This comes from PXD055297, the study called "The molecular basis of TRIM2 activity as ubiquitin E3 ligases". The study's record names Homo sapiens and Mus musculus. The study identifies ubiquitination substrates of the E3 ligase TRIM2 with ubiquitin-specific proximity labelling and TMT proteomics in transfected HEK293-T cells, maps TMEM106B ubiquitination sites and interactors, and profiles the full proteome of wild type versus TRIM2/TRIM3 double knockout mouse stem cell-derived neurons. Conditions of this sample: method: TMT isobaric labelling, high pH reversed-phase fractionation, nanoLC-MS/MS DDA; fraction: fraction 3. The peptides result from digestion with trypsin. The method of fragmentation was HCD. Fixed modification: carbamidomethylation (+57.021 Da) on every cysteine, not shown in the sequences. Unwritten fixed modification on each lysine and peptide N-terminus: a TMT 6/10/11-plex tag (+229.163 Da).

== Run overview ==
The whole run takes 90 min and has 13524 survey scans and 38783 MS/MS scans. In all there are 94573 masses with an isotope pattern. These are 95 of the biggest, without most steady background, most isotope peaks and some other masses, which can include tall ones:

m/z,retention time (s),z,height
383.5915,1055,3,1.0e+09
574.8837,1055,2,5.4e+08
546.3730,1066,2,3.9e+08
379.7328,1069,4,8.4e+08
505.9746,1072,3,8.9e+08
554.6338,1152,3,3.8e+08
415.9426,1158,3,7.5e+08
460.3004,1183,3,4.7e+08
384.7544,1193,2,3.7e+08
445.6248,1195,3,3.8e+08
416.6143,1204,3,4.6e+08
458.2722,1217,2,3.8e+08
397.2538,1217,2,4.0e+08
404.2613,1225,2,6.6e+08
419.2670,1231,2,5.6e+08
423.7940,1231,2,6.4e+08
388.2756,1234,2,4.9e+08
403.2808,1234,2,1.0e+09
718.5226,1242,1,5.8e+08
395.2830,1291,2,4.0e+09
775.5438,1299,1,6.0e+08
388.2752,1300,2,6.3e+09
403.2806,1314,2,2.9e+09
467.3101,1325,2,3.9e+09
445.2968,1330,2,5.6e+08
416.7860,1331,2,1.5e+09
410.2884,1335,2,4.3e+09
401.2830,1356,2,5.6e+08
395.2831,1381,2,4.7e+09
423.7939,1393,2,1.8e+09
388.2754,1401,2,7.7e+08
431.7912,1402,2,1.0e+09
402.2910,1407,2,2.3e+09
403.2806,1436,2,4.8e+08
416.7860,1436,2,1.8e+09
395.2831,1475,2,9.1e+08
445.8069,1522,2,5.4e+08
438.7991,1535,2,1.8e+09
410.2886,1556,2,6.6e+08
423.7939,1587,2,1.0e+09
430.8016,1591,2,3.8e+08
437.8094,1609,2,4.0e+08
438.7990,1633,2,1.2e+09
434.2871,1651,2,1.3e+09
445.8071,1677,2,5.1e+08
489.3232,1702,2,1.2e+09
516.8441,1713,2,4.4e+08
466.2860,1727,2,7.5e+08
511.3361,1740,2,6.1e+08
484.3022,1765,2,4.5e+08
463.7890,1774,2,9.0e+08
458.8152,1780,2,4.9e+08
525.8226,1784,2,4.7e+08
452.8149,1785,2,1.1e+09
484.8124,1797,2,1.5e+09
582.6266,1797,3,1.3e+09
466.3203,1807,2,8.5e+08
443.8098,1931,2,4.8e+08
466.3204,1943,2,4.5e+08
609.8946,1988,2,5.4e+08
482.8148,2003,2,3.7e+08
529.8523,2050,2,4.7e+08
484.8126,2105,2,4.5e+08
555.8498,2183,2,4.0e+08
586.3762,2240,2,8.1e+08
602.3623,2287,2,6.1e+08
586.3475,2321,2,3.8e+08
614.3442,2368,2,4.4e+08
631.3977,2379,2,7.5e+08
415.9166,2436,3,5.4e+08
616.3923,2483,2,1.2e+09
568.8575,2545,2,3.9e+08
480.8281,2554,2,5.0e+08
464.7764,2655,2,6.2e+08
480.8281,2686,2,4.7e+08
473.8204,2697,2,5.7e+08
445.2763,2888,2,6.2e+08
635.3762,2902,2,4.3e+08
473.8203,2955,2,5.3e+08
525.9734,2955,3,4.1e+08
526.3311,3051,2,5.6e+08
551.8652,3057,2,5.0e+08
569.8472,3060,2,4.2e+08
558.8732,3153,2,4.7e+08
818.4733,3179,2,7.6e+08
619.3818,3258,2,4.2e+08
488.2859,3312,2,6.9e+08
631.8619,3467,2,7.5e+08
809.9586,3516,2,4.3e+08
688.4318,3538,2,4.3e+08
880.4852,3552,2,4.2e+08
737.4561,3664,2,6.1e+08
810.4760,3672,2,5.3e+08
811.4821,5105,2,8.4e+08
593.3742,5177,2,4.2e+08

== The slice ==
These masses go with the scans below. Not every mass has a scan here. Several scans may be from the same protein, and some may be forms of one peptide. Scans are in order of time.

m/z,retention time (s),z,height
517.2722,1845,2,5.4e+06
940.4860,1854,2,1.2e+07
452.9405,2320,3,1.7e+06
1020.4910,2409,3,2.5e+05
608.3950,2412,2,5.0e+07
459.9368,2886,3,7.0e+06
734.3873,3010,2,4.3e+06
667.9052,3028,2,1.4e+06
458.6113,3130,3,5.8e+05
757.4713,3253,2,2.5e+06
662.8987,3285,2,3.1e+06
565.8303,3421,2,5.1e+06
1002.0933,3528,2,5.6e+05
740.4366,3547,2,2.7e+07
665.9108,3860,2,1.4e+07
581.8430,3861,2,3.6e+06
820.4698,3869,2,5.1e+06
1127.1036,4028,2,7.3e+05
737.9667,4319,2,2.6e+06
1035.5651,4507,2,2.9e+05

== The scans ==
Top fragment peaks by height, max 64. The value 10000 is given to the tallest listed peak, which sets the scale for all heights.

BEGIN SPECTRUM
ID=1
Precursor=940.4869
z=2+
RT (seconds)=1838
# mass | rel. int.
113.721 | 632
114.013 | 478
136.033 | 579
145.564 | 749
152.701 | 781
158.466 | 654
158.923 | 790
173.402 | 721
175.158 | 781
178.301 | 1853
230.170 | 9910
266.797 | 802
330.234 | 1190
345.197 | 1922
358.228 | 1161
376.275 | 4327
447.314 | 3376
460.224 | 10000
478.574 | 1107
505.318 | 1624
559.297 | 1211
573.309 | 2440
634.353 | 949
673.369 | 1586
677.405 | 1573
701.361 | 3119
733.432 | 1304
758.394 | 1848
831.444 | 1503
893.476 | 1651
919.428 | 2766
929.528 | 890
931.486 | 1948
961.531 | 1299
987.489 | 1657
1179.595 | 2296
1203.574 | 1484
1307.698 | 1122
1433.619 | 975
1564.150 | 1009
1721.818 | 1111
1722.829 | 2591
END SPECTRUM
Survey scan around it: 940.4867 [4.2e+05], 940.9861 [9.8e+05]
Marked peaks: y1 (376.275); y2 (447.314); y4 (677.405); y6 (893.476); y9 (1179.595); b1 (345.197); b2 (460.224); b3 (573.309); b4 (701.361); b5 (758.394); b7 (987.489); b9 (1203.574); a4 (673.369); prec-H2O^2+ (931.486); whole tag (230.170)
Sequences that fit:
* DDLQGTQSETEAK (99%)

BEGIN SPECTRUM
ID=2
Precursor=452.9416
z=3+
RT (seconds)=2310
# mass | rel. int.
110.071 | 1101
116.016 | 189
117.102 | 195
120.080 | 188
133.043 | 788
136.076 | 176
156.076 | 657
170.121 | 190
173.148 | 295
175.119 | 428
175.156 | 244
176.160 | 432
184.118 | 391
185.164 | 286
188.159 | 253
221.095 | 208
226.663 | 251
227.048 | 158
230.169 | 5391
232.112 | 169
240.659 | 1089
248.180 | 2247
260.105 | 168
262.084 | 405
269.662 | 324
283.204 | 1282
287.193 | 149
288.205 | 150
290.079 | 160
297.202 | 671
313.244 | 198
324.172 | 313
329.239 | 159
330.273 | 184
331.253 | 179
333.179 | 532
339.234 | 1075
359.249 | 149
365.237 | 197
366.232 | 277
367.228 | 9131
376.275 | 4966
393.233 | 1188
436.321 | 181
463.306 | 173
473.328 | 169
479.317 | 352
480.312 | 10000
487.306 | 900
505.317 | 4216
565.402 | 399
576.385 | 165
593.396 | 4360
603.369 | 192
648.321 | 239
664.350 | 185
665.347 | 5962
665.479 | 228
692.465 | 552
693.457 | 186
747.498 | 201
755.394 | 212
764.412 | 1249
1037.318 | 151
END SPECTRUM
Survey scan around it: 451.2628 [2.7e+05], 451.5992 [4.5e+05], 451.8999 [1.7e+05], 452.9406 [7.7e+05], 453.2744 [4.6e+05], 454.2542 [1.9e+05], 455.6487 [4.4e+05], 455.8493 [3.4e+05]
Marked peaks: y1 (376.275); y2 (505.317); y3 (665.347); y3^2+ (333.179); y4 (764.412); b1 (367.228); b1^2+ (184.118); b2 (480.312); b2^2+ (240.659); b3 (593.396); b3^2+ (297.202); b4 (692.465); y1-NH3 (359.249); y2-H2O (487.306); y3-NH3 (648.321); y3-H2O^2+ (324.172); a1 (339.234); a3 (565.402); VC-CO internal (232.112); VC internal (260.105); CE-CO internal (262.084); CE internal (290.079); imm(H) (110.071); imm(C(cam)) (133.043); whole tag (230.169)
Sequences that fit:
* HLLVCEK (99%)

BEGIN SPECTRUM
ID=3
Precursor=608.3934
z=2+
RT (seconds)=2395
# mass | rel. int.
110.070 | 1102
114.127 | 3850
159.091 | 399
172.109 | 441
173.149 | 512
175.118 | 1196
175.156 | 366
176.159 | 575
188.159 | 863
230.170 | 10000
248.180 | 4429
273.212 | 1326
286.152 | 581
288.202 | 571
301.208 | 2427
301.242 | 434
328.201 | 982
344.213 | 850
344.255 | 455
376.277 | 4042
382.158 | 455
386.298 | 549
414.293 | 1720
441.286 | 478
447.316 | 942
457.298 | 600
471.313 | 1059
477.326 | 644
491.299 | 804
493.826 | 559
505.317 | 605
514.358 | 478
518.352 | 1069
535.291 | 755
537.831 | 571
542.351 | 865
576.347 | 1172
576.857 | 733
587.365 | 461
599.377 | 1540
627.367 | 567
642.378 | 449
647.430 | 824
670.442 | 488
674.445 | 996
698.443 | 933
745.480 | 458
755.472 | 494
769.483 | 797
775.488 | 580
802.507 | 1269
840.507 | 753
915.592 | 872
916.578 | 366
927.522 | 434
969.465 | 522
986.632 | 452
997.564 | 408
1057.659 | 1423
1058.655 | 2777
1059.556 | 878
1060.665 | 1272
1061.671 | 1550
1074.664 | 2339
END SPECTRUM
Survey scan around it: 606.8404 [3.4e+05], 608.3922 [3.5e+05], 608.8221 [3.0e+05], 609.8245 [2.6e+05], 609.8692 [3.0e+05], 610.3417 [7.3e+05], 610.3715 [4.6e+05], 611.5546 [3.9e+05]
Marked peaks: y1 (376.277); y2 (447.316); y3 (518.352); y5 (674.445); y6 (745.480); y7 (802.507); y8 (915.592); b1 (301.208); b2 (414.293); b3 (471.313); b4 (542.351); b5 (599.377); b6 (698.443); b7 (769.483); b8 (840.507); a1 (273.212); a2 (386.298); a4 (514.358); whole tag (230.170)
Sequences that fit:
* ALGAGVAAK (99%)

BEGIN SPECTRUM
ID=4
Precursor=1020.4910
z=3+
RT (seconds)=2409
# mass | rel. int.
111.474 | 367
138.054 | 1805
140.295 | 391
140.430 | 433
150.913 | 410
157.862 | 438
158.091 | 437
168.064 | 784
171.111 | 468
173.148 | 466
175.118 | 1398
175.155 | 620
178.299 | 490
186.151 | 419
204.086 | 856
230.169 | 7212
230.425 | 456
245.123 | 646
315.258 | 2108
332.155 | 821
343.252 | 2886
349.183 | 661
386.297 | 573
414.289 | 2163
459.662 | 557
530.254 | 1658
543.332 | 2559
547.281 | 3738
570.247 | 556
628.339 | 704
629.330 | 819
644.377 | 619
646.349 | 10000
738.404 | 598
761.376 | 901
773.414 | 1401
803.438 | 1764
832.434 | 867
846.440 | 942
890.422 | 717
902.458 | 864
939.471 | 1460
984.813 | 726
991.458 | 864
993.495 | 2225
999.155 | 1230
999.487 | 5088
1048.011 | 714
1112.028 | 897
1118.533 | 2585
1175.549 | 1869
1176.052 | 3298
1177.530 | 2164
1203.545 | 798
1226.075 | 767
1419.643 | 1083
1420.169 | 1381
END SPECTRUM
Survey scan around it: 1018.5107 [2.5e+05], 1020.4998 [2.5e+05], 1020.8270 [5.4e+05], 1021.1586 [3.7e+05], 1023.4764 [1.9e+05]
Marked peaks: y1 (175.118); y3 (349.183); y5 (547.281); y6 (646.349); y7 (761.376); y8 (890.422); y9 (991.458); b1 (343.252); b2 (414.289); b3 (543.332); b4 (644.377); b5 (773.414); b6 (902.458); b8 (1118.533); b9^2+ (738.404); b11^2+ (846.440); y1-NH3 (158.091); y2-NH3 (245.123); y3-NH3 (332.155); y5-NH3 (530.254); y6-H2O (628.339); y6-NH3 (629.330); y11-CH4SO (1203.545); a1 (315.258); a2 (386.297); prec-CH4SO^3+ (999.155); whole tag (230.169)
Sequences that fit:
* LAETEETDKSETM[+15.9949]ETEDVPTSSR (99%)

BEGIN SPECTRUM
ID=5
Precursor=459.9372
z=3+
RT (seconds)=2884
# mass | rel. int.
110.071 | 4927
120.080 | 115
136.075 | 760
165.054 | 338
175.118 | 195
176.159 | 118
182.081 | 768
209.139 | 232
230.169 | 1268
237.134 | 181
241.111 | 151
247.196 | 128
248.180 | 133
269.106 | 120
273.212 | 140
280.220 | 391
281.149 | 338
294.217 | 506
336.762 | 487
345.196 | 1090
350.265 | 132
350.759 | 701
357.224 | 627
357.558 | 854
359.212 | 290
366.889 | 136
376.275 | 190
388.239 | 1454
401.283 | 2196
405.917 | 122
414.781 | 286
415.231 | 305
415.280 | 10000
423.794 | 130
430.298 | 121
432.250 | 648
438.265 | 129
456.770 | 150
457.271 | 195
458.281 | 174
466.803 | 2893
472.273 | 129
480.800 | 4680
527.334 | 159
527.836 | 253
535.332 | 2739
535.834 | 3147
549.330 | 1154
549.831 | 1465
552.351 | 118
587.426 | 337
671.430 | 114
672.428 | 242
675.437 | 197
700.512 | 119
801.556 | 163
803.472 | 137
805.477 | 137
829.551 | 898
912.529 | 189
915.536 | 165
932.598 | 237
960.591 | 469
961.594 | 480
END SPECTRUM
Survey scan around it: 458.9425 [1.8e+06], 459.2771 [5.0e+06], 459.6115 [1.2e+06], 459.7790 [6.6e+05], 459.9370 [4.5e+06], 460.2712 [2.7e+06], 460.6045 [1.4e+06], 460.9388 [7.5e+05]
Marked peaks: none
Sequences that fit: no peptide assigned

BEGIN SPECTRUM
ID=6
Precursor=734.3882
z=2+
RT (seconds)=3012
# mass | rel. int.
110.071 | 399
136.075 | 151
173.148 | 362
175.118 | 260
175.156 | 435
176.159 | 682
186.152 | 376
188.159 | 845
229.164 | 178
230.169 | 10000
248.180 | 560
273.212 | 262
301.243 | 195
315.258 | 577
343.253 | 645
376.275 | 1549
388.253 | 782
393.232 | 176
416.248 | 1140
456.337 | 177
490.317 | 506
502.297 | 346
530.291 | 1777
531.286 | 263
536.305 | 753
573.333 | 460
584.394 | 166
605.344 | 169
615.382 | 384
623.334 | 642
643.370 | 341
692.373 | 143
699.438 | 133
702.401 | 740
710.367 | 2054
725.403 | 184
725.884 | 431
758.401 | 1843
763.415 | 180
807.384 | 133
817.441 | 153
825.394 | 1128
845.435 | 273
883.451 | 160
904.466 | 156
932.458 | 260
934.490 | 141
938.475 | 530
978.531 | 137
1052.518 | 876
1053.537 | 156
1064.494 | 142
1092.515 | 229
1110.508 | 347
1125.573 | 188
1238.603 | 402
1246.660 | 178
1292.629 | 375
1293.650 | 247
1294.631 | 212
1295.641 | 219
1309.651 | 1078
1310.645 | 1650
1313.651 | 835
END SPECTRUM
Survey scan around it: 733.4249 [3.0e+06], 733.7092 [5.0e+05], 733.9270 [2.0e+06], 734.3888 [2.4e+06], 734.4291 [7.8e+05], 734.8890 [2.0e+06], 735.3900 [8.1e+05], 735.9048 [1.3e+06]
Marked peaks: y1 (376.275); y2 (536.305); y3 (623.334); y4 (710.367); y5 (825.394); y6 (938.475); y7 (1052.518); b1 (416.248); b2 (530.291); b3 (643.370); b4 (758.401); b5 (845.435); b6 (932.458); y5-H2O (807.384); a1 (388.253); a2 (502.297); a3 (615.382); a5 (817.441); a6 (904.466); whole tag (230.169)
Sequences that fit:
* WNIDSSCK (99%)

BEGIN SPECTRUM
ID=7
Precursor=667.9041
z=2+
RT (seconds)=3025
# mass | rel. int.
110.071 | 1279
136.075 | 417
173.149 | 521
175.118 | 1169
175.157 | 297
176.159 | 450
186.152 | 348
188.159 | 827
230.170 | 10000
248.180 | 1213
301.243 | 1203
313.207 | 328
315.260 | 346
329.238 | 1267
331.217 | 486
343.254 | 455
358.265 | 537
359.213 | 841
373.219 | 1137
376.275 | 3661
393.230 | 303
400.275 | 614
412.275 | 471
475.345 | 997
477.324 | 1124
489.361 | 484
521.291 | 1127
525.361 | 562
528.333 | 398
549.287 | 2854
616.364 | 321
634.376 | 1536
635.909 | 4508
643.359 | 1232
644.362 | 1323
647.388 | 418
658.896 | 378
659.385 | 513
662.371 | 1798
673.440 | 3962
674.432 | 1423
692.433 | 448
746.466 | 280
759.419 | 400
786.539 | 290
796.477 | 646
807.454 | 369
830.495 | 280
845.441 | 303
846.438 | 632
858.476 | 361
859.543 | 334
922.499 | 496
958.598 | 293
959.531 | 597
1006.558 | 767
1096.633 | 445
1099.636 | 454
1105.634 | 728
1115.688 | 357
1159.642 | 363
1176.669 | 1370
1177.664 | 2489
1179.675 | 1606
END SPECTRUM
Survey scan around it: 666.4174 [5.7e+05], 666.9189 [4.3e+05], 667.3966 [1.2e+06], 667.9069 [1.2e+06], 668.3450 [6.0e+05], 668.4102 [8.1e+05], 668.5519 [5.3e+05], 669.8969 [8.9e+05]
Marked peaks: y1 (376.275); y2 (477.324); y4 (673.440); y5 (786.539); b1 (359.213); b2 (549.287); b3 (662.371); b4 (759.419); b5 (858.476); b6 (959.531); y1-H2O (358.265); y6-H2O (958.598); b3-H2O (644.362); a1 (331.217); a2 (521.291); a3 (634.376); a5 (830.495); prec-H2O^2+ (658.896); prec-NH3^2+ (659.385); whole tag (230.170)
Sequences that fit:
* EW[+3.9949]IPVTK (90%)

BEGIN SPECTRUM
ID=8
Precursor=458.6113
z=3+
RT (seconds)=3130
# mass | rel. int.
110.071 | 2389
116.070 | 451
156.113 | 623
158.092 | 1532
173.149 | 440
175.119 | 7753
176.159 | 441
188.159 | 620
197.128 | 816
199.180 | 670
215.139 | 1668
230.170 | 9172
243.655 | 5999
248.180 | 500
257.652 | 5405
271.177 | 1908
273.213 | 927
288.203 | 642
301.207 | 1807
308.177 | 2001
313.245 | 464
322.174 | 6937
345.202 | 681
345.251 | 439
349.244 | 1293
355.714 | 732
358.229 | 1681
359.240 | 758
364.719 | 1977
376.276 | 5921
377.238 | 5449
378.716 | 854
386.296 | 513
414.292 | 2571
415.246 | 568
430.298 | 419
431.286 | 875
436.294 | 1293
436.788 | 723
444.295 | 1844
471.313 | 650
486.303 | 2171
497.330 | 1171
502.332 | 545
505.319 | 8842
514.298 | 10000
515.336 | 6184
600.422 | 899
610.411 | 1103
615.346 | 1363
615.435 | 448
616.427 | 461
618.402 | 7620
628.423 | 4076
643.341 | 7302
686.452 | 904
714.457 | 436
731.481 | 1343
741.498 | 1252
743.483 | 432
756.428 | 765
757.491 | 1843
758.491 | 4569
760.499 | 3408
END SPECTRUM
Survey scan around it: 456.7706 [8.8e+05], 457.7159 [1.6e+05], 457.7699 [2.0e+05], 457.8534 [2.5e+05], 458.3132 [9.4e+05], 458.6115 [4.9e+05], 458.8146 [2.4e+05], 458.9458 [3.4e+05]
Marked peaks: y1 (376.276); y2 (505.319); y3 (618.402); y4 (731.481); b1 (377.238); b2 (514.298); b2^2+ (257.652); b3 (643.341); b3^2+ (322.174); b4 (756.428); b4^2+ (378.716); y4-NH3 (714.457); a1 (349.244); a2 (486.303); a3 (615.346); imm(H) (110.071); whole tag (230.170)
Sequences that fit:
* FHEILEK (98%)

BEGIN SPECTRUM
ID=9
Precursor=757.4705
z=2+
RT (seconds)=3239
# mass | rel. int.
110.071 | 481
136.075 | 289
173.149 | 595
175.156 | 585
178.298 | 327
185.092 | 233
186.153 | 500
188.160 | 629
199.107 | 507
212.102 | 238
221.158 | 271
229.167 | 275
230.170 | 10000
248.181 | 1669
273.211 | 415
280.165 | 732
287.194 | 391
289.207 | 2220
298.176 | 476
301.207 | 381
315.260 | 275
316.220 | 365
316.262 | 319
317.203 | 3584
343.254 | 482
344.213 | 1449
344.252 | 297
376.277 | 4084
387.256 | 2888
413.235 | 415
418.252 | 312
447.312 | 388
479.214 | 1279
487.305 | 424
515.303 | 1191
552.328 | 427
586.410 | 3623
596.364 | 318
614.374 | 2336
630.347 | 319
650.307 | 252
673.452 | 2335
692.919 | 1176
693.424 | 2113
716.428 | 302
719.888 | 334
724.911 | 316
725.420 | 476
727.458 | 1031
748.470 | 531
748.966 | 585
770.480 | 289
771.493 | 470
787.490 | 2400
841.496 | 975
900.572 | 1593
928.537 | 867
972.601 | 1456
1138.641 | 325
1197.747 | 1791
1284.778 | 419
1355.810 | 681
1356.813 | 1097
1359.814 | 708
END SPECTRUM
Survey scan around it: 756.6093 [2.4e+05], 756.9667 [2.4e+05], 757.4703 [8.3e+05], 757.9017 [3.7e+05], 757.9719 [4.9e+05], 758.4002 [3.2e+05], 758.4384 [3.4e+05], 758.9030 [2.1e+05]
Marked peaks: y1 (376.277); y3 (586.410); y4 (673.452); y5 (787.490); y6 (900.572); y9 (1197.747); b1 (317.203); b3 (515.303); b4 (614.374); b5 (727.458); b6 (841.496); b7 (928.537); b4-H2O (596.364); a1 (289.207); a3 (487.305); prec-H2O^2+ (748.470); prec-NH3^2+ (748.966); SP internal (185.092); PT internal (199.107); PTV-H2O internal (280.165); PTV internal (298.176); whole tag (230.170)
Sequences that fit:
* SPTVINSPLK (99%)

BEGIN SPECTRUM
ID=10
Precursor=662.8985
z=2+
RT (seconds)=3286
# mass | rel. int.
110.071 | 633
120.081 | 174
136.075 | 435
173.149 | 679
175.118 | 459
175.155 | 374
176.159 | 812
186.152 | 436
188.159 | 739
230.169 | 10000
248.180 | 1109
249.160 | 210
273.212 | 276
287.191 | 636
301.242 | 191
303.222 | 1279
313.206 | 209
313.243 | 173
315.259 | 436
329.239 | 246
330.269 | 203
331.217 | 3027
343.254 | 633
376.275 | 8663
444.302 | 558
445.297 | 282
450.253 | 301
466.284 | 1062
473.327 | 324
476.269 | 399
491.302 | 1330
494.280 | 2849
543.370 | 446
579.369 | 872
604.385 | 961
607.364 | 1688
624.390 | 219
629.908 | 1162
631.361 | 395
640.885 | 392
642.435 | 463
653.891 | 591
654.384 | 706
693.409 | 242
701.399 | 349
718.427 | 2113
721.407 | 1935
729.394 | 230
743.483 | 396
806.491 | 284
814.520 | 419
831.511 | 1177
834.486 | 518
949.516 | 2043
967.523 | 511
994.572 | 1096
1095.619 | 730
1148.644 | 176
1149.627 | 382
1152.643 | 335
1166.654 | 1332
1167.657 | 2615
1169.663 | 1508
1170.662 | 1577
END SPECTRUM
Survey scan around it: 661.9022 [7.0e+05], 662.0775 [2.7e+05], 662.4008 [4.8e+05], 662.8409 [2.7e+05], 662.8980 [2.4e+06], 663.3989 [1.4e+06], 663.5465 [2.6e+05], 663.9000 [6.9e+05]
Marked peaks: y1 (376.275); y2 (491.302); y3 (604.385); y4 (718.427); y5 (831.511); y6 (994.572); b1 (331.217); b2 (494.280); b3 (607.364); b4 (721.407); b5 (834.486); b6 (949.516); y4-NH3 (701.399); b2-H2O (476.269); a1 (303.222); a2 (466.284); a3 (579.369); a4 (693.409); a5 (806.491); prec-H2O^2+ (653.891); prec-NH3^2+ (654.384); imm(Y) (136.075); whole tag (230.169)
Sequences that fit:
* TYINLDK (99%)

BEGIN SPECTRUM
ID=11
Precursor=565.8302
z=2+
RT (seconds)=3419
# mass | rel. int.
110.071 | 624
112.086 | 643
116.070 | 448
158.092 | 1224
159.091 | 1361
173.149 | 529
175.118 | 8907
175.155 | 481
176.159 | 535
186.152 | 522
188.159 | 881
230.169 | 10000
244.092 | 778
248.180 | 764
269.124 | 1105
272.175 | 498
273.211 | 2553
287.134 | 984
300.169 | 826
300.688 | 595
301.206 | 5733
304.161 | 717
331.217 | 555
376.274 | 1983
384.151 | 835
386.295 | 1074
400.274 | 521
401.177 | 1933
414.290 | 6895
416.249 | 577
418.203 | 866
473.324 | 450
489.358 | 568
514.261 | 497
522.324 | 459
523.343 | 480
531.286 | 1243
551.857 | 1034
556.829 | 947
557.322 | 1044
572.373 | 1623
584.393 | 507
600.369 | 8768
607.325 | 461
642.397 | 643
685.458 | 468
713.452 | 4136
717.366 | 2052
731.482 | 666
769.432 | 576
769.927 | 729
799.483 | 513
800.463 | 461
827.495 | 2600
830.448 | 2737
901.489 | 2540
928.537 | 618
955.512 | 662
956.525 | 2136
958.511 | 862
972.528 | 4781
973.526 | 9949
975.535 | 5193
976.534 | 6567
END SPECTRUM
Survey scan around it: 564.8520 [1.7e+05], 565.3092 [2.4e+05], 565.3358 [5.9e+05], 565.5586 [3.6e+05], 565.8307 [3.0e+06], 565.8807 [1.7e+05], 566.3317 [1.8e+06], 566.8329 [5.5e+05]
Marked peaks: y1 (175.118); y2 (304.161); y3 (418.203); y4 (531.286); y5 (717.366); y6 (830.448); b1 (301.206); b2 (414.290); b3 (600.369); b4 (713.452); b5 (827.495); y1-NH3 (158.092); y2-NH3 (287.134); y3-NH3 (401.177); y4-NH3 (514.261); a1 (273.211); a2 (386.295); a3 (572.373); a4 (685.458); NE internal (244.092); LW-CO internal (272.175); LW internal (300.169); imm(R-NH3) (112.086); imm(W) (159.091); whole tag (230.169)
Sequences that fit:
* ALWLNER (99%)

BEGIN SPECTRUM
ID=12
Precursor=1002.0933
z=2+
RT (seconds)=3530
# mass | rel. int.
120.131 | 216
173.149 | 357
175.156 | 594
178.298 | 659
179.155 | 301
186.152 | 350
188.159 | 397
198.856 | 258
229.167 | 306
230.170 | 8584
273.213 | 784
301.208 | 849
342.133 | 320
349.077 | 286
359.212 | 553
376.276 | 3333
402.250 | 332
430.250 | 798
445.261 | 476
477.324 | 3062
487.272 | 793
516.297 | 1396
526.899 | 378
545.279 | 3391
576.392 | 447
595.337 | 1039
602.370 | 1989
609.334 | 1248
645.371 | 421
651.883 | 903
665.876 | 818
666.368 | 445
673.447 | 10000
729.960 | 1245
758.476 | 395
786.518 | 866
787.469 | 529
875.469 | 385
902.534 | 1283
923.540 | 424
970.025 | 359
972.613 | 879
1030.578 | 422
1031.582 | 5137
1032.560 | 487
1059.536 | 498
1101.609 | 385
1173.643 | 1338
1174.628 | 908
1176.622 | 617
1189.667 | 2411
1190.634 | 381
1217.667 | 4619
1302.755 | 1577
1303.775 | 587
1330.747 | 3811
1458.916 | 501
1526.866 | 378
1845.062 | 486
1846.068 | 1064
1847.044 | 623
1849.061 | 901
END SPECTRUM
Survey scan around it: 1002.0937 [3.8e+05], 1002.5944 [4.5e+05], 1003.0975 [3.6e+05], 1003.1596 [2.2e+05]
Against scan 7, the neutral mass is about 668.38 Da heavier. Recurring here: scan 7's y1, y2 and y4. Moved by the same mass: that scan's b2 to 1217.667 (b6 here), b3 to 1330.747 (b7 here), b5 to 1526.866 (b9 here).
Marked peaks: y1 (376.276); y2 (477.324); y3 (576.392); y4 (673.447); y6 (972.613); y8 (1458.916); y8^2+ (729.960); y9^2+ (787.469); b1 (301.208); b2 (430.250); b3 (545.279); b4 (902.534); b5 (1031.582); b5^2+ (516.297); b6 (1217.667); b6^2+ (609.334); b7 (1330.747); b7^2+ (665.876); b9 (1526.866); a1 (273.213); a6 (1189.667); a7 (1302.755); whole tag (230.170)
Sequences that fit:
* AEDKEWIPVTK (99%)

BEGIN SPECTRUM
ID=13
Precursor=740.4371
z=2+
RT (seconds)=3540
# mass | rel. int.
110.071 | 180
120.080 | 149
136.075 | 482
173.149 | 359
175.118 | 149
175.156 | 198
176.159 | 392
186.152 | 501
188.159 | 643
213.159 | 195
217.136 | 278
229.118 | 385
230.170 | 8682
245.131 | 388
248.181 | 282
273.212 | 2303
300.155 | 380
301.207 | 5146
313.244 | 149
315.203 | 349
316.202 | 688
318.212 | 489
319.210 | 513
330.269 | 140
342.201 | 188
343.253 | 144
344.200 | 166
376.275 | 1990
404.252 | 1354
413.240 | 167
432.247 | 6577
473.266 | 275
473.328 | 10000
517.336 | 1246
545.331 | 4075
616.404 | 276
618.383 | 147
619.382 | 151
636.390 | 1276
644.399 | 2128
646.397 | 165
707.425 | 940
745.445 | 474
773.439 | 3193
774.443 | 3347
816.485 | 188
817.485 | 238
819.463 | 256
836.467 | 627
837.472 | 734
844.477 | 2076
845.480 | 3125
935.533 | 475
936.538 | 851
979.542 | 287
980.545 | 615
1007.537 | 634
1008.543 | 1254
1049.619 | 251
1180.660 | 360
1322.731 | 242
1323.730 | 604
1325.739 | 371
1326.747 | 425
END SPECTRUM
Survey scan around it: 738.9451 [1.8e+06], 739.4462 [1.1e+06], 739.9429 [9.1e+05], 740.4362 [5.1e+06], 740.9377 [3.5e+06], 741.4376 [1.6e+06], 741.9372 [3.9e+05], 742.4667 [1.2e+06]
Marked peaks: y1 (376.275); y2 (473.328); y3 (636.390); y4 (707.425); y5 (836.467); y6 (935.533); b1 (301.207); b2 (432.247); b3 (545.331); b4 (644.399); b5 (773.439); b6 (844.477); b7 (1007.537); y3-H2O (618.383); a1 (273.212); a2 (404.252); a3 (517.336); a4 (616.404); a5 (745.445); a6 (816.485); a7 (979.542); IV internal (213.159); MI-CO internal (217.136); VE internal (229.118); MI internal (245.131); VEA internal (300.155); IVE internal (342.201); MIV internal (344.200); IVEA internal (413.240); imm(Y) (136.075); whole tag (230.170)
Sequences that fit:
* AMIVEAYPK (99%)

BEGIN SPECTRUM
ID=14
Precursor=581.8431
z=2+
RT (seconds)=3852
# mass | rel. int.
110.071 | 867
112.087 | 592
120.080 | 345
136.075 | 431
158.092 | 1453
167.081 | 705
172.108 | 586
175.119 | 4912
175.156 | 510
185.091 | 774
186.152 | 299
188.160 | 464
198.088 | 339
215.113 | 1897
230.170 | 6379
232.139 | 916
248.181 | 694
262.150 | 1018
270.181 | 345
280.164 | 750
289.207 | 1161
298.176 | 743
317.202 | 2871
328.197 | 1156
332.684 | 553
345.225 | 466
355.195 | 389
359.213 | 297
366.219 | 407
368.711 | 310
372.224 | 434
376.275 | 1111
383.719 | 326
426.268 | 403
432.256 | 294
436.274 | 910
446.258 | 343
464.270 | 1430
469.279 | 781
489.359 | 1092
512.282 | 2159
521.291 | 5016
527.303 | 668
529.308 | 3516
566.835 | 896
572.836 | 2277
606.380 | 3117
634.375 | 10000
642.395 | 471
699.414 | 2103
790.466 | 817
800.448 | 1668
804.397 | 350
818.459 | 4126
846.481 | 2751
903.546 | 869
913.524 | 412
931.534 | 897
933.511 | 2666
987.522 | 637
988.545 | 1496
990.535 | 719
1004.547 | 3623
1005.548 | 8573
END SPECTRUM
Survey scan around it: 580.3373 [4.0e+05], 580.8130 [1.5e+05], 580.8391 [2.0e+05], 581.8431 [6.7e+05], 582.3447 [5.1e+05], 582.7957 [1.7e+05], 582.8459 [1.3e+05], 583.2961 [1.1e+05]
Marked peaks: y1 (175.119); y2 (232.139); y3 (345.225); y4 (432.256); y5 (529.308); y6 (642.395); y7 (699.414); y8 (846.481); b1 (317.202); b2 (464.270); b3 (521.291); b4 (634.375); b6 (818.459); y1-NH3 (158.092); y2-NH3 (215.113); y3-NH3 (328.197); y5-NH3 (512.282); b2-H2O (446.258); b6-H2O (800.448); b7-H2O (913.524); a1 (289.207); a2 (436.274); a4 (606.380); a6 (790.466); prec-H2O^2+ (572.836); PS-H2O internal (167.081); PS internal (185.091); LPS-H2O internal (280.164); LPS internal (298.176); GLPS internal (355.195); imm(R-NH3) (112.087); imm(F) (120.080); whole tag (230.170)
Sequences that fit:
* SFGLPSIGR (99%)

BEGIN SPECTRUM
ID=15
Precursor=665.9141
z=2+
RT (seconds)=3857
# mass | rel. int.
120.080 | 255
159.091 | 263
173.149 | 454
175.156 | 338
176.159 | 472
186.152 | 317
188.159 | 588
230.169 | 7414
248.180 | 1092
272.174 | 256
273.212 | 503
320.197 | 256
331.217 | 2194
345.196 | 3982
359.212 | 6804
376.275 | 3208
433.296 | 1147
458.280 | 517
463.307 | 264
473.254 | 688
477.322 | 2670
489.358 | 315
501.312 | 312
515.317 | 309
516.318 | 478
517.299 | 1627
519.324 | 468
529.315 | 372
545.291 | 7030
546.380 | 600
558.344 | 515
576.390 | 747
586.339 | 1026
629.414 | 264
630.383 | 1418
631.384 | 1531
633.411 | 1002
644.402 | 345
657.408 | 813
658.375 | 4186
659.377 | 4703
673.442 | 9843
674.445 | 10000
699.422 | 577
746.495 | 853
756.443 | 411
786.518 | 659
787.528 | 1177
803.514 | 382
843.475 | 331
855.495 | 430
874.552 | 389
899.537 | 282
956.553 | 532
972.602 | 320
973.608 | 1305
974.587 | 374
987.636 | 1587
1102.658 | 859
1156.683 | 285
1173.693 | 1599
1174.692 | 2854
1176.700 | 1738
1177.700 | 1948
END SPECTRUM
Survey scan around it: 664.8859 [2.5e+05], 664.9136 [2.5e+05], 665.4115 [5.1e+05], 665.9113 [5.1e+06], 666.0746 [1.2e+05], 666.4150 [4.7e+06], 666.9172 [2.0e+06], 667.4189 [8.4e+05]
Compared with scan 7, this peptide measures about 3.98 Da lighter. Recurring here: that scan's b1, y1, y2 and y4. Shifted by that mass: that scan's b3 to 658.375.
Marked peaks: y1 (376.275); y2 (477.322); y3 (576.390); y4 (673.442); y6 (972.602); b1 (359.212); b2 (545.291); b3 (658.375); a1 (331.217); a2 (517.299); a3 (630.383); imm(W) (159.091); whole tag (230.169)
Sequences that fit:
* EWIPVTK (90%)

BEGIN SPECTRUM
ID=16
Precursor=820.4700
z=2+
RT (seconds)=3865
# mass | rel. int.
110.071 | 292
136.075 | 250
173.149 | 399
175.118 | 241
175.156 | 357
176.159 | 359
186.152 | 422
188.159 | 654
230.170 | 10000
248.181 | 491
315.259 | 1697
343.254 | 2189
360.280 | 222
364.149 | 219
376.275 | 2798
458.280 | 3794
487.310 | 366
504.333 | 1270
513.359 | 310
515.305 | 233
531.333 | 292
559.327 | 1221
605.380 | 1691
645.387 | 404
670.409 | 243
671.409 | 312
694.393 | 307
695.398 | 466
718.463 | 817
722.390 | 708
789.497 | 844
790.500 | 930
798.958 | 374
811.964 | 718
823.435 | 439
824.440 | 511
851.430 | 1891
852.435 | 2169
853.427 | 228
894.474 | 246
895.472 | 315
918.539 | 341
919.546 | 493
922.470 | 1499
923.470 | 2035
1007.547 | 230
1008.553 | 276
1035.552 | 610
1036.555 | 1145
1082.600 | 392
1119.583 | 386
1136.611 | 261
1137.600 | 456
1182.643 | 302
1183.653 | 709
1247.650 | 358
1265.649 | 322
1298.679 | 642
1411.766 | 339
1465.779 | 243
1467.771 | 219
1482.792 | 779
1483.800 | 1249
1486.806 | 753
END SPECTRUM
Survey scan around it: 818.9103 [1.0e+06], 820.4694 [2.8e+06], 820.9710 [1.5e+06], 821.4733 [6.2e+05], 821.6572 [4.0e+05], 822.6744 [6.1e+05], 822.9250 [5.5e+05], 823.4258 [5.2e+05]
Marked peaks: y1 (376.275); y2 (504.333); y3 (605.380); y4 (718.463); y5 (789.497); y6 (918.539); y8 (1182.643); b1 (343.254); b2 (458.280); b3 (559.327); b4 (722.390); b5 (851.430); b6 (922.470); b7 (1035.552); y2-NH3 (487.310); a1 (315.259); a3 (531.333); a4 (694.393); a5 (823.435); a6 (894.474); YEA internal (364.149); imm(Y) (136.075); whole tag (230.170)
Sequences that fit:
* LDTYEALTQK (99%)

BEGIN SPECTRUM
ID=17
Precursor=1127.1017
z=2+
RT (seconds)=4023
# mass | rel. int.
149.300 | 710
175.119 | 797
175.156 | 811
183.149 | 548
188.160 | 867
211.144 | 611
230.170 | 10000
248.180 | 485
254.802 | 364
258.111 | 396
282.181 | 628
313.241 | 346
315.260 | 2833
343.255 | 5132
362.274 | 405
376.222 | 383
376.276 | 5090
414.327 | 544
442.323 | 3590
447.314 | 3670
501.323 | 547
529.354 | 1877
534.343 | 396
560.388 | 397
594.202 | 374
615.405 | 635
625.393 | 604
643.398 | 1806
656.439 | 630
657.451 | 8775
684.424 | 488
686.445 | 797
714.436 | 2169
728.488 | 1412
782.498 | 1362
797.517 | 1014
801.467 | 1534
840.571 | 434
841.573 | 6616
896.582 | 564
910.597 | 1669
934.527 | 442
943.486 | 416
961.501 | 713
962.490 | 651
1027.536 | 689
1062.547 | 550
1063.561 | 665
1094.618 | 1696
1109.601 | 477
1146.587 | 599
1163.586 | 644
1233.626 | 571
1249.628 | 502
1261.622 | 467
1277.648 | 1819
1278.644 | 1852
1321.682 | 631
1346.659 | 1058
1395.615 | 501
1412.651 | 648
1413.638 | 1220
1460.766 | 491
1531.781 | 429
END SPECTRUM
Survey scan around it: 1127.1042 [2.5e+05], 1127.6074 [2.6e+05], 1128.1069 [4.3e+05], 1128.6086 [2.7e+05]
Marked peaks: none
Sequences that fit: unidentified

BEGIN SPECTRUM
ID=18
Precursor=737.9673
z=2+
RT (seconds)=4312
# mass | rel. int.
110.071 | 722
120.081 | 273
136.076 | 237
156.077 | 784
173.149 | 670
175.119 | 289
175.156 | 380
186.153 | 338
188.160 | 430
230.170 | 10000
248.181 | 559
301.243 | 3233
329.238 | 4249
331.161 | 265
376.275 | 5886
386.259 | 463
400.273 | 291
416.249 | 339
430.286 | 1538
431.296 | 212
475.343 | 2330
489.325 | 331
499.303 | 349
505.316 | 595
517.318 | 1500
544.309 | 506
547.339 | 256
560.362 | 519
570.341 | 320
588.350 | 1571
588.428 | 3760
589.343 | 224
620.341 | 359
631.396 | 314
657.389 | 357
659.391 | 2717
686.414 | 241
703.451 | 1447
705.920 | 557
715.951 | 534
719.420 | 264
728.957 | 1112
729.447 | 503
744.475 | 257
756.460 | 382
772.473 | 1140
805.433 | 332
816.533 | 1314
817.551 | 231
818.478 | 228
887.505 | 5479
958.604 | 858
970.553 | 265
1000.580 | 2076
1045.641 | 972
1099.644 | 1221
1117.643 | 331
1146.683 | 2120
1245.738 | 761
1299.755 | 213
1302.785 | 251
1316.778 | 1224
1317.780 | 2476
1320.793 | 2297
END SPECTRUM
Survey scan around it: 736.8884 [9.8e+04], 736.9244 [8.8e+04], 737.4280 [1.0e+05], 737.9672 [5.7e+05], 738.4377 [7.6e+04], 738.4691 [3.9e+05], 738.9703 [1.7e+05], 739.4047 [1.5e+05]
Marked peaks: y1 (376.275); y2 (475.343); y3 (588.428); y4 (703.451); y5 (816.533); y7 (958.604); y8 (1045.641); y9 (1146.683); b1 (329.238); b2 (430.286); b3 (517.318); b4 (588.350); b5 (659.391); b6 (772.473); b7 (887.505); b8 (1000.580); b9 (1099.644); b3-H2O (499.303); b4-H2O (570.341); a1 (301.243); a3 (489.325); a4 (560.362); a5 (631.396); a6 (744.475); prec-H2O^2+ (728.957); prec-NH3^2+ (729.447); TSAA internal (331.161); whole tag (230.170)
Sequences that fit:
* VTSAALDLVK (99%)

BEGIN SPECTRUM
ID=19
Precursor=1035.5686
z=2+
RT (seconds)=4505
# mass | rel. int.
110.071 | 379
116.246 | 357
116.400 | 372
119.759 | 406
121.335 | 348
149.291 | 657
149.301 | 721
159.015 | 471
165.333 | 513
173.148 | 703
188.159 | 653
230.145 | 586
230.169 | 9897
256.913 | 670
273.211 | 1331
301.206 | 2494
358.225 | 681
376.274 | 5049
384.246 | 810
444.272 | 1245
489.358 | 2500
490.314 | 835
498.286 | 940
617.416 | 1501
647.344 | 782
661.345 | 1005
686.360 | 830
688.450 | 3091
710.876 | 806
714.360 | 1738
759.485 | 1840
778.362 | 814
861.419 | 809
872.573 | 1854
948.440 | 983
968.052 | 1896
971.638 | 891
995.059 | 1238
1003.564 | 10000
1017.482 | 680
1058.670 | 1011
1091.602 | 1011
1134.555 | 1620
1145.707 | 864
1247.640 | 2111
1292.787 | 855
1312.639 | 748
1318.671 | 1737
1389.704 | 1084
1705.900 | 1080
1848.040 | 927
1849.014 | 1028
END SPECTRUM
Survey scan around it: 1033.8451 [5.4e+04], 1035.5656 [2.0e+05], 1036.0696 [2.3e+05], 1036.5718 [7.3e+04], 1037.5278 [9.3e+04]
Marked peaks: y1 (376.274); y2 (489.358); y3 (617.416); y4 (688.450); y5 (759.485); y6 (872.573); y7 (971.638); y8 (1058.670); y9 (1145.707); y10 (1292.787); b1 (301.206); b5 (778.362); b3-CH4SO (498.286); b5-CH4SO (714.360); b9-CH4SO (1134.555); b10-CH4SO (1247.640); b11-CH4SO (1318.671); a1 (273.211); prec-CH4SO^2+ (1003.564); whole tag (230.169)
Sequences that fit:
* AM[+15.9949]NSEFSSVLAAQLK (99%)

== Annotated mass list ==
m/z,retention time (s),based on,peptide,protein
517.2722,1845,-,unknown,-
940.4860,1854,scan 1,DDLQGTQSETEAK,Slmap
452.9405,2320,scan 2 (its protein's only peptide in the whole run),HLLVCEK,Rpp40 (rests on one peptide)
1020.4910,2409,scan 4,LAETEETDKSETM[+15.9949]ETEDVPTSSR,Tfrc
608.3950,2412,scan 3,ALGAGVAAK,Tfrc
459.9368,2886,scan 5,unknown,-
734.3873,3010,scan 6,WNIDSSCK,Tfrc
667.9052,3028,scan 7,EW[+3.9949]IPVTK,Rps2
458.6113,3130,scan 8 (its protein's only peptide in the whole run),FHEILEK,Rpgrip1l (rests on one peptide)
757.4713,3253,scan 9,SPTVINSPLK,Pltp
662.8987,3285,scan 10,TYINLDK,Tfrc
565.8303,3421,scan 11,ALWLNER,Pcca
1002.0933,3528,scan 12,AEDKEWIPVTK,Rps2
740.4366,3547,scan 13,AMIVEAYPK,Hadhb
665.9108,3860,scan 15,EWIPVTK,Rps2
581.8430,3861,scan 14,SFGLPSIGR,Pcca
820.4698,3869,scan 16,LDTYEALTQK,Tfrc
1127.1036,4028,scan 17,unknown,-
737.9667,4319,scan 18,VTSAALDLVK,Pltp
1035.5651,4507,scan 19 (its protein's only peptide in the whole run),AM[+15.9949]NSEFSSVLAAQLK,Vamp7 (rests on one peptide)

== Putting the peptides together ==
- Scans 3, 4, 6, 10 and 16: 5 peptides of Transferrin receptor protein 1 (Tfrc, Q62351). These scans cover residues 101-123, 359-366, 413-421, 483-489 and 573-582 of its 763 residues.
- Scans 7, 12 and 15: 2 peptides of Small ribosomal subunit protein uS5 (Rps2, P25444). These scans cover residues 55-65 of its 293 residues.
- Scans 9 and 18: 2 peptides of Phospholipid transfer protein (Pltp, P55065). These scans cover residues 26-35 and 315-324 of its 493 residues.
- Scans 11 and 14: 2 peptides of Propionyl-CoA carboxylase alpha chain, mitochondrial (Pcca, Q91ZA3). These scans cover residues 278-284 and 404-412 of its 724 residues.